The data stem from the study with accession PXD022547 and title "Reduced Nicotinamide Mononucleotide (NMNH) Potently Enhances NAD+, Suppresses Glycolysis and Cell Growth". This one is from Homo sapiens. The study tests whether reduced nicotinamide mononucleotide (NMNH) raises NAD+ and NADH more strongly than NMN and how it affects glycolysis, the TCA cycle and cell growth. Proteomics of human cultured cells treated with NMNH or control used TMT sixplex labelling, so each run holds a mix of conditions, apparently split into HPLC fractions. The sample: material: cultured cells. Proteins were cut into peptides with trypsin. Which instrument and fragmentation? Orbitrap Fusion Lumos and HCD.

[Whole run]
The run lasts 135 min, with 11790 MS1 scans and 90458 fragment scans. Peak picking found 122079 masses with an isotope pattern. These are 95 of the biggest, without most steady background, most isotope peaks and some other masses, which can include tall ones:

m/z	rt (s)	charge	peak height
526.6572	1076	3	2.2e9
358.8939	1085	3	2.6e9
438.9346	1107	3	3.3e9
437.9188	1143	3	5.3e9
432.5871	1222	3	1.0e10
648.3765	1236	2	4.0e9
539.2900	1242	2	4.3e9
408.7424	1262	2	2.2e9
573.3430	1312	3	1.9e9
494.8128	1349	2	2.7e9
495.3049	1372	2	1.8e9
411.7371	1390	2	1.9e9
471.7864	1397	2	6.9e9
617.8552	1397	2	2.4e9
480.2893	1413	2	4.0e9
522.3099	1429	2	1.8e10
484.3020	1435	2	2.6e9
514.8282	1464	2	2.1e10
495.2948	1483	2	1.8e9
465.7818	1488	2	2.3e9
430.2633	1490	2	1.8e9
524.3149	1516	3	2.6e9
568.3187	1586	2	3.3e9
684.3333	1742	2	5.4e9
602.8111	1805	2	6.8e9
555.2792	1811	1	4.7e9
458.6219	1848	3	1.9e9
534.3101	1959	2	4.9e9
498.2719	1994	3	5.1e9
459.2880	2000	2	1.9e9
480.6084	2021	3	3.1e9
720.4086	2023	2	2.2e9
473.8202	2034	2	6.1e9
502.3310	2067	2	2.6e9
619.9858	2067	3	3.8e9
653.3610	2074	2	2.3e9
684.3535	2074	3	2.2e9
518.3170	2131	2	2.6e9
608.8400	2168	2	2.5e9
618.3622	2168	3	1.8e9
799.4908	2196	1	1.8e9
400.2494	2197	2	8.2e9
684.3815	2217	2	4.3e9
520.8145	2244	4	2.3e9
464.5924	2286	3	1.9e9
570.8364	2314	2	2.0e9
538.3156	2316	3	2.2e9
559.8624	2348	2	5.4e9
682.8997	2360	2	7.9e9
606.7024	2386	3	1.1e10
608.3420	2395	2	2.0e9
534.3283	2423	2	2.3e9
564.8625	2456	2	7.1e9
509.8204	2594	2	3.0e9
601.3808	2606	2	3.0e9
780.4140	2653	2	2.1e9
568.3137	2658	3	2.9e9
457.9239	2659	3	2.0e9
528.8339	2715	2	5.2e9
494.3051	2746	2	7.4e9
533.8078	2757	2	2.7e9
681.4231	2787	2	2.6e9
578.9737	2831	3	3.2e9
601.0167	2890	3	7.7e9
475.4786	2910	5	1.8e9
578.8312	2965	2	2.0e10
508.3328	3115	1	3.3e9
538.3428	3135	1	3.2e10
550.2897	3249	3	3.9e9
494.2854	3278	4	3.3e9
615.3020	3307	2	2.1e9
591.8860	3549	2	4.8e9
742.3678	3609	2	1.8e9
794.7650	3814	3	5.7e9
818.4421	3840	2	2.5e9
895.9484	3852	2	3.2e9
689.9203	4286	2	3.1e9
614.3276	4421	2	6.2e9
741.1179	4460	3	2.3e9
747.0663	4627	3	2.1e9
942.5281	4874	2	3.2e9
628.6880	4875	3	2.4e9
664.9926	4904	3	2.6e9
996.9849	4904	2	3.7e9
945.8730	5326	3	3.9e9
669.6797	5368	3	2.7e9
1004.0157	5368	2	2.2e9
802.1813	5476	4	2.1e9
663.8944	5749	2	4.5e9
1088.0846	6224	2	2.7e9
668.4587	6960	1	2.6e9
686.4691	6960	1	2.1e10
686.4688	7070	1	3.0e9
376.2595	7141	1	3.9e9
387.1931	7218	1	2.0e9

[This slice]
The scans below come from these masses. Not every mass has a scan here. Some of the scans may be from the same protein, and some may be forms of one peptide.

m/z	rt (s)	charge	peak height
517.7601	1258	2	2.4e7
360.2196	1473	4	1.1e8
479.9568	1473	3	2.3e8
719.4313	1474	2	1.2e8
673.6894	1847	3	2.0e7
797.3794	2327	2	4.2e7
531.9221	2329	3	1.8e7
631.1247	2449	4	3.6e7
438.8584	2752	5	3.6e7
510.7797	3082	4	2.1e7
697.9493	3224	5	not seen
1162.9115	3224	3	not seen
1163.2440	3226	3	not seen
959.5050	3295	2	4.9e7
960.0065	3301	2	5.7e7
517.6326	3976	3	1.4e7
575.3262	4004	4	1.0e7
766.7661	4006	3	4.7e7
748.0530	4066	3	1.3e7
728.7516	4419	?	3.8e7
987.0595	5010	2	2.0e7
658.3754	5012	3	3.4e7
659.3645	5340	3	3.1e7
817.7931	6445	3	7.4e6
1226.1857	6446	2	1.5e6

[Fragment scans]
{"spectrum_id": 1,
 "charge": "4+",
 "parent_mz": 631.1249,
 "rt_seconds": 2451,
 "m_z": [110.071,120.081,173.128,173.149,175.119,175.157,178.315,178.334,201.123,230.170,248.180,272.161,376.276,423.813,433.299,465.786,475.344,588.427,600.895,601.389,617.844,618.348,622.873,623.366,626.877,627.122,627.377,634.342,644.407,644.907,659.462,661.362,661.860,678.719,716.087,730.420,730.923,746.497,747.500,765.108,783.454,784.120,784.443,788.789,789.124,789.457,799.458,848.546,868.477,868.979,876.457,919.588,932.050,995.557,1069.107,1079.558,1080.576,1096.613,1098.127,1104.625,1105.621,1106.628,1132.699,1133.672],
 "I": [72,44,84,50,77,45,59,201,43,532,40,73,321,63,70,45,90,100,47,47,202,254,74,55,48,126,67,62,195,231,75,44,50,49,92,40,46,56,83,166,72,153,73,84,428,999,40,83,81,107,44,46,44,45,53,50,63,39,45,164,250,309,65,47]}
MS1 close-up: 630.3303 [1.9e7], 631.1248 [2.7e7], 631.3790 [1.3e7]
Fragment ions: 376.276 = y_1 +K[TMT6plex] | 423.813 = y_3++ +K[TMT6plex]L | 600.895 = y_6++ +PQE | 644.407 = y_7++ +S | 634.342 = b_3 +[TMT6plex]-FQE | 617.844 = b_7++ | 661.362 = b_8++ +S | 626.877 = prec-NH3++++ | 120.081 = imm F | 230.170 = tag ion | 618.348 = b_7++ isotope | 644.907 = y_7++ isotope | 661.860 = b_8++ isotope
Best hit: [TMT6plex]-FQEAK[TMT6plex]GDSPQEK[TMT6plex]LK[TMT6plex] - probable, 90%

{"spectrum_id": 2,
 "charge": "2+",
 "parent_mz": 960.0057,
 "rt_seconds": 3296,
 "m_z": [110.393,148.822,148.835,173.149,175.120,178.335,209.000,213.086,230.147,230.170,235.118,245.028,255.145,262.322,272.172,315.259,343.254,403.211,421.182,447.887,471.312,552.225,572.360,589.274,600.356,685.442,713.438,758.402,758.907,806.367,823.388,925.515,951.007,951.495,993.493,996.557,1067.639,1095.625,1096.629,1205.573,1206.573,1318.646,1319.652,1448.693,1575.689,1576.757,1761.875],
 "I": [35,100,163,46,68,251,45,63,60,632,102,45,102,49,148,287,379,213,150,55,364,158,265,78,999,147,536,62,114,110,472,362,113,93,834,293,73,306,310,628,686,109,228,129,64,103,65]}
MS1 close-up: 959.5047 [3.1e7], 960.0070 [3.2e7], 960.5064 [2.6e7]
Fragment ions: 175.120 = y_1 +R | 272.172 = y_2 +P | 403.211 = y_3 +M | 589.274 = y_5 +GE | 823.388 = y_7 +PH | 993.493 = y_9 +AV | 1205.573 = y_11 +PD | 1318.646 = y_12 +L | 343.254 = b_1 +[TMT6plex]-L | 471.312 = b_2 +Q | 600.356 = b_3 +E | 713.438 = b_4 +L | 925.515 = b_6 +PD | 996.557 = b_7 +A | 1095.625 = b_8 +V | 758.402 = b_12++ | 255.145 = y_2-NH3 | 806.367 = y_7-NH3 | 315.259 = a_1 | 572.360 = a_3 | 685.442 = a_4 | 213.086 = int. PD | 235.118 = int. PH | 421.182 = int. PHGE | 552.225 = int. PHGEM | 230.170 = tag ion | 758.907 = b_12++ isotope | 1096.629 = b_8 isotope | 1206.573 = y_11 isotope | 1319.652 = y_12 isotope
Best hit: [TMT6plex]-LQELPDAVPHGEMPR at M+1 - confident, 99%

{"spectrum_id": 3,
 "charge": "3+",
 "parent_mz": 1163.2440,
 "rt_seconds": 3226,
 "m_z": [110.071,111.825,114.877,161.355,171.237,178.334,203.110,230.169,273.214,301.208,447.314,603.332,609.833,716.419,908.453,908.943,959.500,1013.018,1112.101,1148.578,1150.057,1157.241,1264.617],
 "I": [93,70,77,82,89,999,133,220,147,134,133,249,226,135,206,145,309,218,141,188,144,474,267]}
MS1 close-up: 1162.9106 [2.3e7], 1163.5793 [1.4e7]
Fragment ions: 447.314 = y_2 +AK[TMT6plex] | 609.833 = y_8++ | 1013.018 = y_15++ | 301.208 = b_1 +[TMT6plex]-A | 603.332 = b_4 +STN | 716.419 = b_5 +I | 959.500 = b_7 +QD | 273.214 = a_1 | 110.071 = imm H | 230.169 = tag ion
Best hit: [TMT6plex]-ASTNIQDTEGNTPLHLAC[Carbamidomethyl]DEERVEEAK[TMT6plex] at M+2 - possible, 50%; alternatively [TMT6plex]-ASTNIQDTEGN[Deamidated]TPLHLAC[Carbamidomethyl]DEERVEEAK[TMT6plex] at M+1 - possible, 40%
Deamidation and a 13C precursor both add about 1 Da.

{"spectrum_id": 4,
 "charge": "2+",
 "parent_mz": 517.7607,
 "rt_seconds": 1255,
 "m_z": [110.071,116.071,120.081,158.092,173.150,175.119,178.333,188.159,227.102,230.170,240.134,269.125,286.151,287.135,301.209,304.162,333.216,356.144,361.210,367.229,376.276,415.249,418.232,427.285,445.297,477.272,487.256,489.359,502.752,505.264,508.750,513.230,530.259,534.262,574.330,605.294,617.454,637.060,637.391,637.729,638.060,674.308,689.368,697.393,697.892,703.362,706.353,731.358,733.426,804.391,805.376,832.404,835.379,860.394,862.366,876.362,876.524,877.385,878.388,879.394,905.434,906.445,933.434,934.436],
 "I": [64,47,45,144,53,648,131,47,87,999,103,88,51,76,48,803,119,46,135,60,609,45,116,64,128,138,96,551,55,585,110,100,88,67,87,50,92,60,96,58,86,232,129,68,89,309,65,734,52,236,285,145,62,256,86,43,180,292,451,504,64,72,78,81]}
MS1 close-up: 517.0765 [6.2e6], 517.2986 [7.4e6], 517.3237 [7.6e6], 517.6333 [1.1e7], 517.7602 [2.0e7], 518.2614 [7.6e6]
Fragment ions: 175.119 = y_1 +R | 304.162 = y_2 +E | 530.259 = y_4 +PE | 674.308 = y_6 +GS | 361.210 = b_1 +[TMT6plex]-M | 418.232 = b_2 +G | 505.264 = b_3 +S | 731.358 = b_5 +PE | 860.394 = b_6 +E | 158.092 = y_1-NH3 | 286.151 = y_2-H2O | 287.135 = y_2-NH3 | 513.230 = y_4-NH3 | 487.256 = b_3-H2O | 333.216 = a_1 | 477.272 = a_3 | 703.362 = a_5 | 832.404 = a_6 | 508.750 = prec-H2O++ | 356.144 = int. PEE | 230.170 = tag ion
Best hit: [TMT6plex]-MGSPEER - probable, 95%

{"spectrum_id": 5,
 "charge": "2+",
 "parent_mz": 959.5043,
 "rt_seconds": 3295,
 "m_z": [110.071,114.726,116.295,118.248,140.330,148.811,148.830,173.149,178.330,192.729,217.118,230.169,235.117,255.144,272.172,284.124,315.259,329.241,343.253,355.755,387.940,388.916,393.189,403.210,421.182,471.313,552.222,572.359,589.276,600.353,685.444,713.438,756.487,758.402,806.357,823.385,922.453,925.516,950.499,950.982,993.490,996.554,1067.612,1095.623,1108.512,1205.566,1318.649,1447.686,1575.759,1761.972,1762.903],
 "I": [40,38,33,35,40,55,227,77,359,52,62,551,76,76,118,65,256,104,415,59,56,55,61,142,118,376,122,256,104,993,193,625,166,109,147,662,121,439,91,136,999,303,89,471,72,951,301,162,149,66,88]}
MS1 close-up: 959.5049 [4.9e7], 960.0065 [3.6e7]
Fragment ions: 272.172 = y_2 +PR | 403.210 = y_3 +M | 589.276 = y_5 +GE | 823.385 = y_7 +PH | 922.453 = y_8 +V | 993.490 = y_9 +A | 1108.512 = y_10 +D | 1205.566 = y_11 +P | 1318.649 = y_12 +L | 1447.686 = y_13 +E | 1575.759 = y_14 +Q | 343.253 = b_1 +[TMT6plex]-L | 471.313 = b_2 +Q | 600.353 = b_3 +E | 713.438 = b_4 +L | 925.516 = b_6 +PD | 996.554 = b_7 +A | 1095.623 = b_8 +V | 758.402 = b_12++ | 255.144 = y_2-NH3 | 806.357 = y_7-NH3 | 315.259 = a_1 | 572.359 = a_3 | 685.444 = a_4 | 950.499 = prec-H2O++ | 950.982 = prec-NH3++ | 235.117 = int. PH | 284.124 = int. PDA | 421.182 = int. PHGE | 552.222 = int. PHGEM | 110.071 = imm H | 230.169 = tag ion
Best hit: [TMT6plex]-LQELPDAVPHGEMPR - confident, 99%

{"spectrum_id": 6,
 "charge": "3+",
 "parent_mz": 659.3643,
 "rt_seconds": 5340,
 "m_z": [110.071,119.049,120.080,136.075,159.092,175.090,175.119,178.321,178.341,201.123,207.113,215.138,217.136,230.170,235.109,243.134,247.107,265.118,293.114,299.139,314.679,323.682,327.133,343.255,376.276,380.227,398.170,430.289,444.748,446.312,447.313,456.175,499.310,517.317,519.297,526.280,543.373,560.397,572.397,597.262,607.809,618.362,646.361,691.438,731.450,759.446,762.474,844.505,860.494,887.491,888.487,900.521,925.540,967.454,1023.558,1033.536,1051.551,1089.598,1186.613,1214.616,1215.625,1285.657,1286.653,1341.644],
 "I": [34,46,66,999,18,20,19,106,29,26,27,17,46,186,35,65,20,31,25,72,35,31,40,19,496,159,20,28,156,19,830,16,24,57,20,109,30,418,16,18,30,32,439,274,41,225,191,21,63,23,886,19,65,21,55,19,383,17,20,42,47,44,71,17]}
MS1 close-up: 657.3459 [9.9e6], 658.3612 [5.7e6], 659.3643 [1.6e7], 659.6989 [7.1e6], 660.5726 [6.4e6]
Fragment ions: 376.276 = y_1 +K[TMT6plex] | 447.313 = y_2 +A | 560.397 = y_3 +L | 691.438 = y_4 +M | 762.474 = y_5 +A | 925.540 = y_6 +Y | 430.289 = b_1 +[TMT6plex]-K[Lactyl] | 517.317 = b_2 +S | 646.361 = b_3 +E | 323.682 = b_3++ | 759.446 = b_4 +I | 380.227 = b_4++ | 888.487 = b_5 +E | 444.748 = b_5++ | 1051.551 = b_6 +Y | 526.280 = b_6++ | 1214.616 = b_7 +Y | 607.809 = b_7++ | 1285.657 = b_8 +A | 543.373 = y_3-NH3 | 499.310 = b_2-H2O | 314.679 = b_3-H2O++ | 1033.536 = b_6-H2O | 618.362 = a_3 | 731.450 = a_4 | 860.494 = a_5 | 1023.558 = a_6 | 1186.613 = a_7 | 207.113 = int. YA-CO | 215.138 = int. EI-CO | 235.109 = int. YA | 243.134 = int. EI | 265.118 = int. EY-CO | 293.114 = int. EY | 299.139 = int. YY-CO | 327.133 = int. YY | 398.170 = int. YYA | 456.175 = int. EYY | 136.075 = imm Y | 230.170 = tag ion | 1215.625 = b_7 isotope
Best hit: [TMT6plex]-K[Lactyl]SEIEYYAMLAK[TMT6plex] - likely, 75%

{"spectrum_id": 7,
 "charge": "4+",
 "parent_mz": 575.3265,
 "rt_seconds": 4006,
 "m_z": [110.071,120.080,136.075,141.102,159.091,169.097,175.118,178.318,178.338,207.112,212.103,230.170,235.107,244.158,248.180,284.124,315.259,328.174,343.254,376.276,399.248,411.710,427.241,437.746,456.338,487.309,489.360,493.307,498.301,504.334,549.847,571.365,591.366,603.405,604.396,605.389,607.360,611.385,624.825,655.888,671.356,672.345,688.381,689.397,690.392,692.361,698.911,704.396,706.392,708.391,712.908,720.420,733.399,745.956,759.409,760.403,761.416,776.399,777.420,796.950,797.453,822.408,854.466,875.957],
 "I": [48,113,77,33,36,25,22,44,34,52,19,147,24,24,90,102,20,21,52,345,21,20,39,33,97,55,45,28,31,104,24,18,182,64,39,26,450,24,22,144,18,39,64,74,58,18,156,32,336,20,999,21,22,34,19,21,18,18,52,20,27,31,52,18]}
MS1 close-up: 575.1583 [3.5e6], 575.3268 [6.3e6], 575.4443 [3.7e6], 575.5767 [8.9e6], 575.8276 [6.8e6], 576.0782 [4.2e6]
Fragment ions: 376.276 = y_1 +K[TMT6plex] | 504.334 = y_2 +Q | 591.366 = y_3 +S | 706.392 = y_4 +D | 437.746 = y_6++ +PA | 343.254 = b_1 +[TMT6plex]-L | 456.338 = b_2 +I | 603.405 = b_3 +F | 493.307 = b_6++ +PER | 549.847 = b_7++ +I | 607.360 = b_8++ +D | 655.888 = b_9++ +P | 712.908 = b_10++ +N | 796.950 = b_12++ +PA | 854.466 = b_13++ +D | 487.309 = y_2-NH3 | 244.158 = y_2-NH3++ | 688.381 = y_4-H2O | 760.403 = y_5-NH3 | 704.396 = b_10-NH3++ | 315.259 = a_1 | 141.102 = int. PA-CO | 169.097 = int. PA | 212.103 = int. PN | 284.124 = int. PAD | 120.080 = imm F | 230.170 = tag ion | 797.453 = b_12++ isotope
Best hit: [TMT6plex]-LIFPERIDPNPADSQK[TMT6plex] - confident, 99%

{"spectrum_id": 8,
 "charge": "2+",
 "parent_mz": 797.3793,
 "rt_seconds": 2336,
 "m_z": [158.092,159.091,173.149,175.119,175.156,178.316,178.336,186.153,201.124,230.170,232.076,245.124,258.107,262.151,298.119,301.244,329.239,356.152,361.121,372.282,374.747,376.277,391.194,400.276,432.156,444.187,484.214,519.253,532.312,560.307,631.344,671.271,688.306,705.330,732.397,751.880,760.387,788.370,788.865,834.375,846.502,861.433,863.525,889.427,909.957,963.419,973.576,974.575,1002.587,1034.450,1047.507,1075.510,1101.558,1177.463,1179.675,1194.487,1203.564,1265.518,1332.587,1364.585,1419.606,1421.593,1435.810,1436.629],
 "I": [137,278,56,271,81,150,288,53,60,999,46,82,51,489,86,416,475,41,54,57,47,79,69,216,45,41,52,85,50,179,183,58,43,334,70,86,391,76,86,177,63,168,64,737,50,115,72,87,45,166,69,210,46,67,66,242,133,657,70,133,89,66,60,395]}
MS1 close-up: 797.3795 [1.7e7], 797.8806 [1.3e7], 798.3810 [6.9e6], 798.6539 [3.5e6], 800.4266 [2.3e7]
Fragment ions: 175.119 = y_1 +R | 262.151 = y_2 +S | 391.194 = y_3 +E | 519.253 = y_4 +Q | 705.330 = y_5 +W | 834.375 = y_6 +E | 963.419 = y_7 +E | 1034.450 = y_8 +A | 1194.487 = y_9 +C[Carbamidomethyl] | 1265.518 = y_10 +A | 329.239 = b_1 +[TMT6plex]-V | 400.276 = b_2 +A | 560.307 = b_3 +C[Carbamidomethyl] | 631.344 = b_4 +A | 760.387 = b_5 +E | 889.427 = b_6 +E | 1075.510 = b_7 +W | 1203.564 = b_8 +Q | 158.092 = y_1-NH3 | 245.124 = y_2-NH3 | 688.306 = y_5-NH3 | 1177.463 = y_9-NH3 | 301.244 = a_1 | 372.282 = a_2 | 532.312 = a_3 | 861.433 = a_6 | 1047.507 = a_7 | 788.370 = prec-H2O++ | 788.865 = prec-NH3++ | 232.076 = int. AC[Carbamidomethyl] | 258.107 = int. QE | 361.121 = int. C[Carbamidomethyl]AE | 432.156 = int. AC[Carbamidomethyl]AE | 444.187 = int. EWQ | 159.091 = imm W | 230.170 = tag ion
Best hit: [TMT6plex]-VAC[Carbamidomethyl]AEEWQESR - confident, 99%

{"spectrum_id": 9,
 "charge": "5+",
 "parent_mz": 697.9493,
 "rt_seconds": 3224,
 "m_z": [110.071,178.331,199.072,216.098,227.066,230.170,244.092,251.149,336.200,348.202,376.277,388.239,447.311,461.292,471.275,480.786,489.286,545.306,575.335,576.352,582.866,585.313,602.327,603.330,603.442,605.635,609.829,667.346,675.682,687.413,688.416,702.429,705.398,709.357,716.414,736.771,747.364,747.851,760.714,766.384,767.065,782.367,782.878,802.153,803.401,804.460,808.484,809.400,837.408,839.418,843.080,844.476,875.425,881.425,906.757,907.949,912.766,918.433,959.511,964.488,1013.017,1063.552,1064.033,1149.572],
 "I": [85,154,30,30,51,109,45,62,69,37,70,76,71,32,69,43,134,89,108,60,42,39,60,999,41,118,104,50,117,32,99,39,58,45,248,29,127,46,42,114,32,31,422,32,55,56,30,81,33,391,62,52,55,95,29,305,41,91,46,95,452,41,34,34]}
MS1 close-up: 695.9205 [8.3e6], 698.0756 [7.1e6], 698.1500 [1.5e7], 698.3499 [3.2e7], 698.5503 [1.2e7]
Fragment ions: 376.277 = y_1 +K[TMT6plex] | 447.311 = y_2 +A | 576.352 = y_3 +E | 705.398 = y_4 +E | 804.460 = y_5 +V | 480.786 = y_6++ +R | 545.306 = y_7++ +E | 609.829 = y_8++ +E | 667.346 = y_9++ +D | 747.364 = y_10++ +C[Carbamidomethyl] | 782.878 = y_11++ +A | 839.418 = y_12++ +L | 907.949 = y_13++ +H | 605.635 = y_13+++ | 964.488 = y_14++ +L | 1013.017 = y_15++ +P | 675.682 = y_15+++ | 1063.552 = y_16++ +T | 709.357 = y_16+++ | 766.384 = y_18+++ +GN | 809.400 = y_19+++ +E | 843.080 = y_20+++ +T | 881.425 = y_21+++ +D | 388.239 = b_2 +[TMT6plex]-AS | 489.286 = b_3 +T | 603.330 = b_4 +N | 716.414 = b_5 +I | 844.476 = b_6 +Q | 471.275 = b_3-H2O | 585.313 = b_4-H2O | 461.292 = a_3 | 575.335 = a_4 | 688.416 = a_5 | 216.098 = int. TN | 244.092 = int. QD | 251.149 = int. LH | 348.202 = int. PLH | 110.071 = imm H | 230.170 = tag ion
Best hit: [TMT6plex]-ASTNIQDTEGNTPLHLAC[Carbamidomethyl]DEERVEEAK[TMT6plex] - confident, 99%

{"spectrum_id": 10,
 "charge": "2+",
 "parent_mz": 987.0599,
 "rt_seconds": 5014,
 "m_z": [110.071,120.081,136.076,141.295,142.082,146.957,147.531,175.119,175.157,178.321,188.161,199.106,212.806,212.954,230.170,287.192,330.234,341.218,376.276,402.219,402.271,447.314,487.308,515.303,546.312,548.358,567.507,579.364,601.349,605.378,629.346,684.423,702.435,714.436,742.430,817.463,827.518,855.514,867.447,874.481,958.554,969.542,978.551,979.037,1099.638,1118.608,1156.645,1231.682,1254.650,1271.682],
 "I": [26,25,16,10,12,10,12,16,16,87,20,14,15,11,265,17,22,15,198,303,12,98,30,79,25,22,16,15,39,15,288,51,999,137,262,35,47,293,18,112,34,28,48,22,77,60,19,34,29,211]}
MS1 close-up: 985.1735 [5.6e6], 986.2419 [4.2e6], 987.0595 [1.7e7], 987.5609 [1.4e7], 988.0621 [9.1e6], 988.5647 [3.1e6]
Fragment ions: 376.276 = y_1 +K[TMT6plex] | 447.314 = y_2 +A | 548.358 = y_3 +T | 605.378 = y_4 +G | 702.435 = y_5 +P | 817.463 = y_6 +D | 874.481 = y_7 +G | 1118.608 = y_9 +ML | 1231.682 = y_10 +L | 287.192 = b_1 +[TMT6plex]-G | 402.219 = b_2 +D | 515.303 = b_3 +I | 629.346 = b_4 +N | 742.430 = b_5 +L | 855.514 = b_6 +L | 1099.638 = b_8 +ML | 1271.682 = b_10 +GD | 684.423 = y_5-H2O | 1254.650 = b_10-NH3 | 487.308 = a_3 | 601.349 = a_4 | 714.436 = a_5 | 827.518 = a_6 | 978.551 = prec-NH3++ | 341.218 = int. INL | 230.170 = tag ion
Best hit: [TMT6plex]-GDINLLMLGDPGTAK[TMT6plex] - confident, 99%

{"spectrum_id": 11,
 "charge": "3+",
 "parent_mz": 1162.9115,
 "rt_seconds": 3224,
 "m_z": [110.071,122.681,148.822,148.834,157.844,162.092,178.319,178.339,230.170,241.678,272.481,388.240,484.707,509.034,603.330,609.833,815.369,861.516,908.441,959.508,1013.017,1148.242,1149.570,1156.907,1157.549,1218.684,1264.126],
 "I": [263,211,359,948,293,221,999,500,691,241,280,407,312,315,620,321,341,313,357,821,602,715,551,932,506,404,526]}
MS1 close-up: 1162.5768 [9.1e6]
Fragment ions: 609.833 = y_8++ | 1013.017 = y_15++ | 1264.126 = y_20++ | 388.240 = b_2 +[TMT6plex]-AS | 603.330 = b_4 +TN | 959.508 = b_7 +IQD | 1156.907 = prec-NH3+++ | 110.071 = imm H | 230.170 = tag ion
Best hit: [TMT6plex]-ASTNIQDTEGNTPLHLAC[Carbamidomethyl]DEERVEEAK[TMT6plex] at M+1 - possible, 60%

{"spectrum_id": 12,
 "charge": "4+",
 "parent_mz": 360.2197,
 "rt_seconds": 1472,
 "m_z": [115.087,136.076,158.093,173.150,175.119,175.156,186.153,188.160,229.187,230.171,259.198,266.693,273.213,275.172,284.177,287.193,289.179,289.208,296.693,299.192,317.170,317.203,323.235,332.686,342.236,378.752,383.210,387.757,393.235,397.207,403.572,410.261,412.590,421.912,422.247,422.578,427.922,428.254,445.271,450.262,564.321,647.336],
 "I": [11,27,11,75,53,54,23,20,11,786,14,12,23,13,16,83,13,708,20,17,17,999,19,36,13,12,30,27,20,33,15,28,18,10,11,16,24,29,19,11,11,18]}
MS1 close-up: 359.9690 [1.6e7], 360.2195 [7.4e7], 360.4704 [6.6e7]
Fragment ions: 175.119 = y_1 +R | 266.693 = y_2++ +K[TMT6plex] | 323.235 = y_3++ +L | 387.757 = y_4++ +E | 445.271 = y_5++ +D | 393.235 = b_1 +[TMT6plex]-Y | 275.172 = b_2++ +R | 332.686 = b_3++ +D | 397.207 = b_4++ +E | 158.093 = y_1-NH3 | 378.752 = y_4-H2O++ | 647.336 = b_3-NH3 | 136.076 = imm Y | 230.171 = tag ion
Best hit: [TMT6plex]-YRDELK[TMT6plex]R - probable, 90%

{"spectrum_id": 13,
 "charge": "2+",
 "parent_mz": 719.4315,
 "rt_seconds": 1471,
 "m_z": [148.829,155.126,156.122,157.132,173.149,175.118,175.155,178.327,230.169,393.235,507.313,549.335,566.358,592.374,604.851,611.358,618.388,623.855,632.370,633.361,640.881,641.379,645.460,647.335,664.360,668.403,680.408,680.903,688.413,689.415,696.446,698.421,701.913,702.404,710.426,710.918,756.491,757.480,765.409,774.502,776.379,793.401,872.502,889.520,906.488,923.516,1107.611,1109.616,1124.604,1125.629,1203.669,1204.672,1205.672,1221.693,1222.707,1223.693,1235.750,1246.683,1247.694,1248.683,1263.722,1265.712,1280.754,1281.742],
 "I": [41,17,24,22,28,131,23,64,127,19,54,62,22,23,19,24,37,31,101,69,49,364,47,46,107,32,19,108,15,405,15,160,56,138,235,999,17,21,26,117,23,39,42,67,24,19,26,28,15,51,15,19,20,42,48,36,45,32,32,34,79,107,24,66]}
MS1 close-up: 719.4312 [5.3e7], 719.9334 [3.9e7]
Fragment ions: 175.118 = y_1 +R | 645.460 = y_3 +LK[TMT6plex] | 774.502 = y_4 +E | 889.520 = y_5 +D | 393.235 = b_1 +[TMT6plex]-Y | 549.335 = b_2 +R | 664.360 = b_3 +D | 793.401 = b_4 +E | 906.488 = b_5 +L | 1263.722 = b_6 +K[TMT6plex] | 632.370 = b_6++ | 756.491 = y_4-H2O | 757.480 = y_4-NH3 | 872.502 = y_5-NH3 | 647.335 = b_3-NH3 | 776.379 = b_4-NH3 | 623.855 = b_6-NH3++ | 765.409 = a_4 | 1235.750 = a_6 | 710.426 = prec-H2O++ | 710.918 = prec-NH3++ | 230.169 = tag ion
Best hit: [TMT6plex]-YRDELK[TMT6plex]R - confident, 99%

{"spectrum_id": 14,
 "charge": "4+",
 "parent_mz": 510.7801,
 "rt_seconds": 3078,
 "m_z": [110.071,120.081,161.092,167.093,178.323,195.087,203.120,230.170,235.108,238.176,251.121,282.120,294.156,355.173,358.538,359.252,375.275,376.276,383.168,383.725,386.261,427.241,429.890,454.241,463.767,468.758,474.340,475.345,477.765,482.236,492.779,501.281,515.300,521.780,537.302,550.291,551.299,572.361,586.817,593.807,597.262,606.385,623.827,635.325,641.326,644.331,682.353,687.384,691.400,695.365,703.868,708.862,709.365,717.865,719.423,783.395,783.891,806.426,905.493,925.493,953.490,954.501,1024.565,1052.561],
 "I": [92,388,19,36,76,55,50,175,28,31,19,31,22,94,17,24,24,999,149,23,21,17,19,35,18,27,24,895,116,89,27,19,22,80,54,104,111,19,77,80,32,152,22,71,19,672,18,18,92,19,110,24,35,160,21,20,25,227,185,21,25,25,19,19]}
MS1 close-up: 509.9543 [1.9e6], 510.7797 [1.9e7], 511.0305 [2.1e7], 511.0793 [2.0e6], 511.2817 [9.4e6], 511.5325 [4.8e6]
Fragment ions: nothing assigned
Best hit: no peptide assigned

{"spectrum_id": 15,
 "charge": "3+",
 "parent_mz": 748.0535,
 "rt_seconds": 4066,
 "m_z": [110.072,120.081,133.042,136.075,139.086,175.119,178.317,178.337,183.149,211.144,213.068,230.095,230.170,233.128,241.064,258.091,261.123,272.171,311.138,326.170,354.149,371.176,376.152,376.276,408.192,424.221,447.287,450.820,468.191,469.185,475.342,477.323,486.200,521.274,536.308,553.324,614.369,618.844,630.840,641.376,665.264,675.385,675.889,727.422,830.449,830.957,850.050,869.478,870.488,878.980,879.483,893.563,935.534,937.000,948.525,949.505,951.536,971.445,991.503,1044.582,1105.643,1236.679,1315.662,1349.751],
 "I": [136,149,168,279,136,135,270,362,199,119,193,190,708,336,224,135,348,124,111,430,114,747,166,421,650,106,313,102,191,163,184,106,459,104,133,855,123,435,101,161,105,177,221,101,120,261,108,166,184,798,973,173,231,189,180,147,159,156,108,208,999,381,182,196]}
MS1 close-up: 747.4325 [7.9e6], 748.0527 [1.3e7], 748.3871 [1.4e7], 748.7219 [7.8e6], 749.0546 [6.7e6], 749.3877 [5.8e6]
Fragment ions: 376.276 = y_1 +K[TMT6plex] | 536.308 = y_2 +C[Carbamidomethyl] | 893.563 = y_3 +K[TMT6plex] | 447.287 = y_3++ | 1105.643 = y_5 +PD | 553.324 = y_5++ | 1236.679 = y_6 +M | 618.844 = y_6++ | 1349.751 = y_7 +I | 675.385 = y_7++ | 830.449 = y_9++ +YF | 878.980 = y_10++ +P | 258.091 = b_2 +C[Carbamidomethyl]P | 371.176 = b_3 +L | 486.200 = b_4 +D | 468.191 = b_4-H2O | 133.042 = a_1 | 230.095 = a_2 | 183.149 = int. PL-CO | 211.144 = int. PL | 233.128 = int. PY-CO | 261.123 = int. PY | 311.138 = int. YF | 326.170 = int. PLD | 376.152 = int. DPY | 408.192 = int. PYF | 424.221 = int. YFI | 521.274 = int. PYFI | 120.081 = imm F | 136.075 = imm Y | 230.170 = tag ion | 675.889 = y_7++ isotope | 879.483 = y_10++ isotope
Best hit: C[Carbamidomethyl]PLDPYFIMPDK[TMT6plex]C[Carbamidomethyl]K[TMT6plex] - confident, 99%

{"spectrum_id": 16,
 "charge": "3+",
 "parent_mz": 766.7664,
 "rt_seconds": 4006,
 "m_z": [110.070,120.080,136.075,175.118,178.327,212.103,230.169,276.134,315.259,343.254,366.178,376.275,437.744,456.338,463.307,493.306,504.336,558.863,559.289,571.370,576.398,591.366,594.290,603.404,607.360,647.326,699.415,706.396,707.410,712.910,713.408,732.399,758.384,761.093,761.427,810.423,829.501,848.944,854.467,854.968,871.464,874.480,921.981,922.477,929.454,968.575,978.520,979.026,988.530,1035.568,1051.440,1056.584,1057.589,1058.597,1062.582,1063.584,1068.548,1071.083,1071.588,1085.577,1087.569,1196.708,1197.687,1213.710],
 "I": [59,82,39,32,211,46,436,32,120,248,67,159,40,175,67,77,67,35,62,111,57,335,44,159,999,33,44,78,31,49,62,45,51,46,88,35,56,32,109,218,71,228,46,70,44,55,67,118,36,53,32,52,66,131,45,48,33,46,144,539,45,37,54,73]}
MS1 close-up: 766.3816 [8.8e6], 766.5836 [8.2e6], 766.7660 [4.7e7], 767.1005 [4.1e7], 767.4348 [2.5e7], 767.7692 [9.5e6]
Same neutral mass as scan 7, in a different charge state and at about the same time. The peaks in common include that scan's b_8++, b_10++, b_13++, y_1, y_2, y_3, y_4 and y_6++.
Fragment ions: 376.275 = y_1 +K[TMT6plex] | 504.336 = y_2 +Q | 591.366 = y_3 +S | 706.396 = y_4 +D | 874.480 = y_6 +PA | 437.744 = y_6++ | 988.530 = y_7 +N | 1085.577 = y_8 +P | 921.981 = y_14++ | 978.520 = y_15++ +I | 343.254 = b_1 +[TMT6plex]-L | 456.338 = b_2 +I | 603.404 = b_3 +F | 829.501 = b_5 +PE | 493.306 = b_6++ +R | 1213.710 = b_8 +ID | 607.360 = b_8++ | 712.910 = b_10++ +PN | 761.427 = b_11++ +P | 854.467 = b_13++ +AD | 1068.548 = y_8-NH3 | 968.575 = b_6-NH3 | 315.259 = a_1 | 761.093 = prec-NH3+++ | 212.103 = int. PN | 120.080 = imm F | 230.169 = tag ion | 713.408 = b_10++ isotope | 854.968 = b_13++ isotope | 922.477 = y_14++ isotope | 979.026 = y_15++ isotope
Best hit: [TMT6plex]-LIFPERIDPNPADSQK[TMT6plex] - confident, 99%

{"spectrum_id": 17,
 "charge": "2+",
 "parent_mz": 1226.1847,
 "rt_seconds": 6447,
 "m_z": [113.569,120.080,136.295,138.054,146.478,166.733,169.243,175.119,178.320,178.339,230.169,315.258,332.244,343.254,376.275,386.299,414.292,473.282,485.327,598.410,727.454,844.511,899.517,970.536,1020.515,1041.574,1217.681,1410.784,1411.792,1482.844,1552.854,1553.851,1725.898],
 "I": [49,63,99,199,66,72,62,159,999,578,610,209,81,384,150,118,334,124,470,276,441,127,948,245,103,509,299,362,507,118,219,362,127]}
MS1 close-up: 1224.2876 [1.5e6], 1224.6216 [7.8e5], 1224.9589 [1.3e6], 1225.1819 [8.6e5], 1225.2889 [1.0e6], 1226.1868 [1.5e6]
Fragment ions: 175.119 = y_1 +R | 473.282 = y_4 +QVA | 1410.784 = y_13 | 343.254 = b_1 +[TMT6plex]-L | 414.292 = b_2 +A | 485.327 = b_3 +A | 598.410 = b_4 +L | 727.454 = b_5 +E | 899.517 = b_7 +GD | 970.536 = b_8 +A | 1041.574 = b_9 +A | 1552.854 = b_14 | 315.258 = a_1 | 386.299 = a_2 | 1217.681 = prec-NH3++ | 230.169 = tag ion | 1411.792 = y_13 isotope | 1553.851 = b_14 isotope
Best hit: [TMT6plex]-LAALEGDAAPSLVDALLEQVAR - confident, 99%

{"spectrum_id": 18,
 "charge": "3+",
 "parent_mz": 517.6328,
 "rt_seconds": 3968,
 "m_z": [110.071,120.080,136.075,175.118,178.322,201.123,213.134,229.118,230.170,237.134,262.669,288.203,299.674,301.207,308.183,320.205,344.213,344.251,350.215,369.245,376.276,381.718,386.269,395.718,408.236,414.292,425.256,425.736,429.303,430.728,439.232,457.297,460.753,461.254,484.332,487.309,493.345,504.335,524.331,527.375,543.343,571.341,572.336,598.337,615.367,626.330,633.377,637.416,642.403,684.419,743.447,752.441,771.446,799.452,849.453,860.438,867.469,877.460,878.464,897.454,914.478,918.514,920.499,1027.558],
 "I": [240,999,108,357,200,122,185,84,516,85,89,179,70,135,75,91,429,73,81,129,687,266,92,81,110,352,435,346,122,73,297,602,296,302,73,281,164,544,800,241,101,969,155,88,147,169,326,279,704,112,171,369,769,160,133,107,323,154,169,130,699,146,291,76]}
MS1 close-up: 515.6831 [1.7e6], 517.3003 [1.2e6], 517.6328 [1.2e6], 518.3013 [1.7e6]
Fragment ions: 376.276 = y_1 +K[TMT6plex] | 504.335 = y_2 +Q | 633.377 = y_3 +E | 301.207 = b_1 +[TMT6plex]-A | 414.292 = b_2 +I | 527.375 = b_3 +I | 642.403 = b_4 +D | 771.446 = b_5 +E | 918.514 = b_6 +F | 487.309 = y_2-NH3 | 615.367 = y_3-H2O | 381.718 = y_4-H2O++ | 743.447 = a_5 | 120.080 = imm F | 230.170 = tag ion
Best hit: [TMT6plex]-AIIDEFEQK[TMT6plex] - confident, 99%

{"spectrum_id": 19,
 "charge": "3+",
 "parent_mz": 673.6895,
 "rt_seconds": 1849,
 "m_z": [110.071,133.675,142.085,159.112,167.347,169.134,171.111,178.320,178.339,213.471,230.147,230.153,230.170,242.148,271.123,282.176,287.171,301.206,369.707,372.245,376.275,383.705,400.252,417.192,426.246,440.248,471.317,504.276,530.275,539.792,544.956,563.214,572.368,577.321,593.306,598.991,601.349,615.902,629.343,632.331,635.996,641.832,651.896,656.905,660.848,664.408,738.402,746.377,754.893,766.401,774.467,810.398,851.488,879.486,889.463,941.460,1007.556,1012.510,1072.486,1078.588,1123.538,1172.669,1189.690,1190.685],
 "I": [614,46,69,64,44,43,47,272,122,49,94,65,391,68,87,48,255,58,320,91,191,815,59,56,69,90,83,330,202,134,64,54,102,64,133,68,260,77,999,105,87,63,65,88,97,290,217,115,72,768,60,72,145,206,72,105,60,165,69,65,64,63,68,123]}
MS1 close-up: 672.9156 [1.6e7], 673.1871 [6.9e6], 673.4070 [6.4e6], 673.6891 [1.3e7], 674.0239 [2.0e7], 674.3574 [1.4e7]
Fragment ions: nothing assigned
Best hit: unknown

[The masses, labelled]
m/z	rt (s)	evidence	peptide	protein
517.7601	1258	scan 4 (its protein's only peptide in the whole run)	[TMT6plex]-MGSPEER	RAB3GAP1 (rests on one peptide)
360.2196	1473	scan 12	[TMT6plex]-YRDELK[TMT6plex]R	MCM5
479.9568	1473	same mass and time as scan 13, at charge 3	[TMT6plex]-YRDELK[TMT6plex]R	MCM5
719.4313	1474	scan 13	[TMT6plex]-YRDELK[TMT6plex]R	MCM5
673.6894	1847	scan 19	not assigned	-
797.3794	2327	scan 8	[TMT6plex]-VAC[Carbamidomethyl]AEEWQESR	TIPRL
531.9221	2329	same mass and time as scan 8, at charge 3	[TMT6plex]-VAC[Carbamidomethyl]AEEWQESR	TIPRL
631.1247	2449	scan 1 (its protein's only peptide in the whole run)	[TMT6plex]-FQEAK[TMT6plex]GDSPQEK[TMT6plex]LK[TMT6plex]	TFAM (rests on one peptide)
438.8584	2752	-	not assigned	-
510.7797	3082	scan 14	not assigned	-
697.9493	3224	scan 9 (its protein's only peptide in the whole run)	[TMT6plex]-ASTNIQDTEGNTPLHLAC[Carbamidomethyl]DEERVEEAK[TMT6plex]	PSMD10 (rests on one peptide)
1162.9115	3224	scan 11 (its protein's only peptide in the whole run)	[TMT6plex]-ASTNIQDTEGNTPLHLAC[Carbamidomethyl]DEERVEEAK[TMT6plex] at M+1 (uncertain)	PSMD10, if the peptide is right (rests on one peptide)
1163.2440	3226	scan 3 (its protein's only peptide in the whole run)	[TMT6plex]-ASTNIQDTEGNTPLHLAC[Carbamidomethyl]DEERVEEAK[TMT6plex] at M+2 (uncertain)	PSMD10 (rests on one peptide)
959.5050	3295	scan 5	[TMT6plex]-LQELPDAVPHGEMPR	MCM5
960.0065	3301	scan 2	[TMT6plex]-LQELPDAVPHGEMPR at M+1	MCM5
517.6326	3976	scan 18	[TMT6plex]-AIIDEFEQK[TMT6plex]	NCAPD2
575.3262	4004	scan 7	[TMT6plex]-LIFPERIDPNPADSQK[TMT6plex]	TIPRL
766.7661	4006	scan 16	[TMT6plex]-LIFPERIDPNPADSQK[TMT6plex]	TIPRL
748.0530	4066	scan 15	C[Carbamidomethyl]PLDPYFIMPDK[TMT6plex]C[Carbamidomethyl]K[TMT6plex]	MCM5
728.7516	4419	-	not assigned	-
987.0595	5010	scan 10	[TMT6plex]-GDINLLMLGDPGTAK[TMT6plex]	MCM5
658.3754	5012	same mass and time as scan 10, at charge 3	[TMT6plex]-GDINLLMLGDPGTAK[TMT6plex]	MCM5
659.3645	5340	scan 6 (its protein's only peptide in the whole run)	[TMT6plex]-K[Lactyl]SEIEYYAMLAK[TMT6plex] (uncertain)	RPL30, if the peptide is right (rests on one peptide)
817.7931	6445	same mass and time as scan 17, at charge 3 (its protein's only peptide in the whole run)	[TMT6plex]-LAALEGDAAPSLVDALLEQVAR	TNIP2 (rests on one peptide)
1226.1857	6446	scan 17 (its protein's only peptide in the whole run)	[TMT6plex]-LAALEGDAAPSLVDALLEQVAR	TNIP2 (rests on one peptide)

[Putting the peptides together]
- Scans 2, 5, 10, 12, 13 and 15: 4 peptides of DNA replication licensing factor MCM5 (MCM5, P33992). These scans cover residues 55-61, 207-220, 229-243 and 373-387 of its 734 residues.
- Scans 7, 8 and 16: 2 peptides of TIP41-like protein (TIPRL, O75663). These scans cover residues 85-95 and 252-267 of its 272 residues.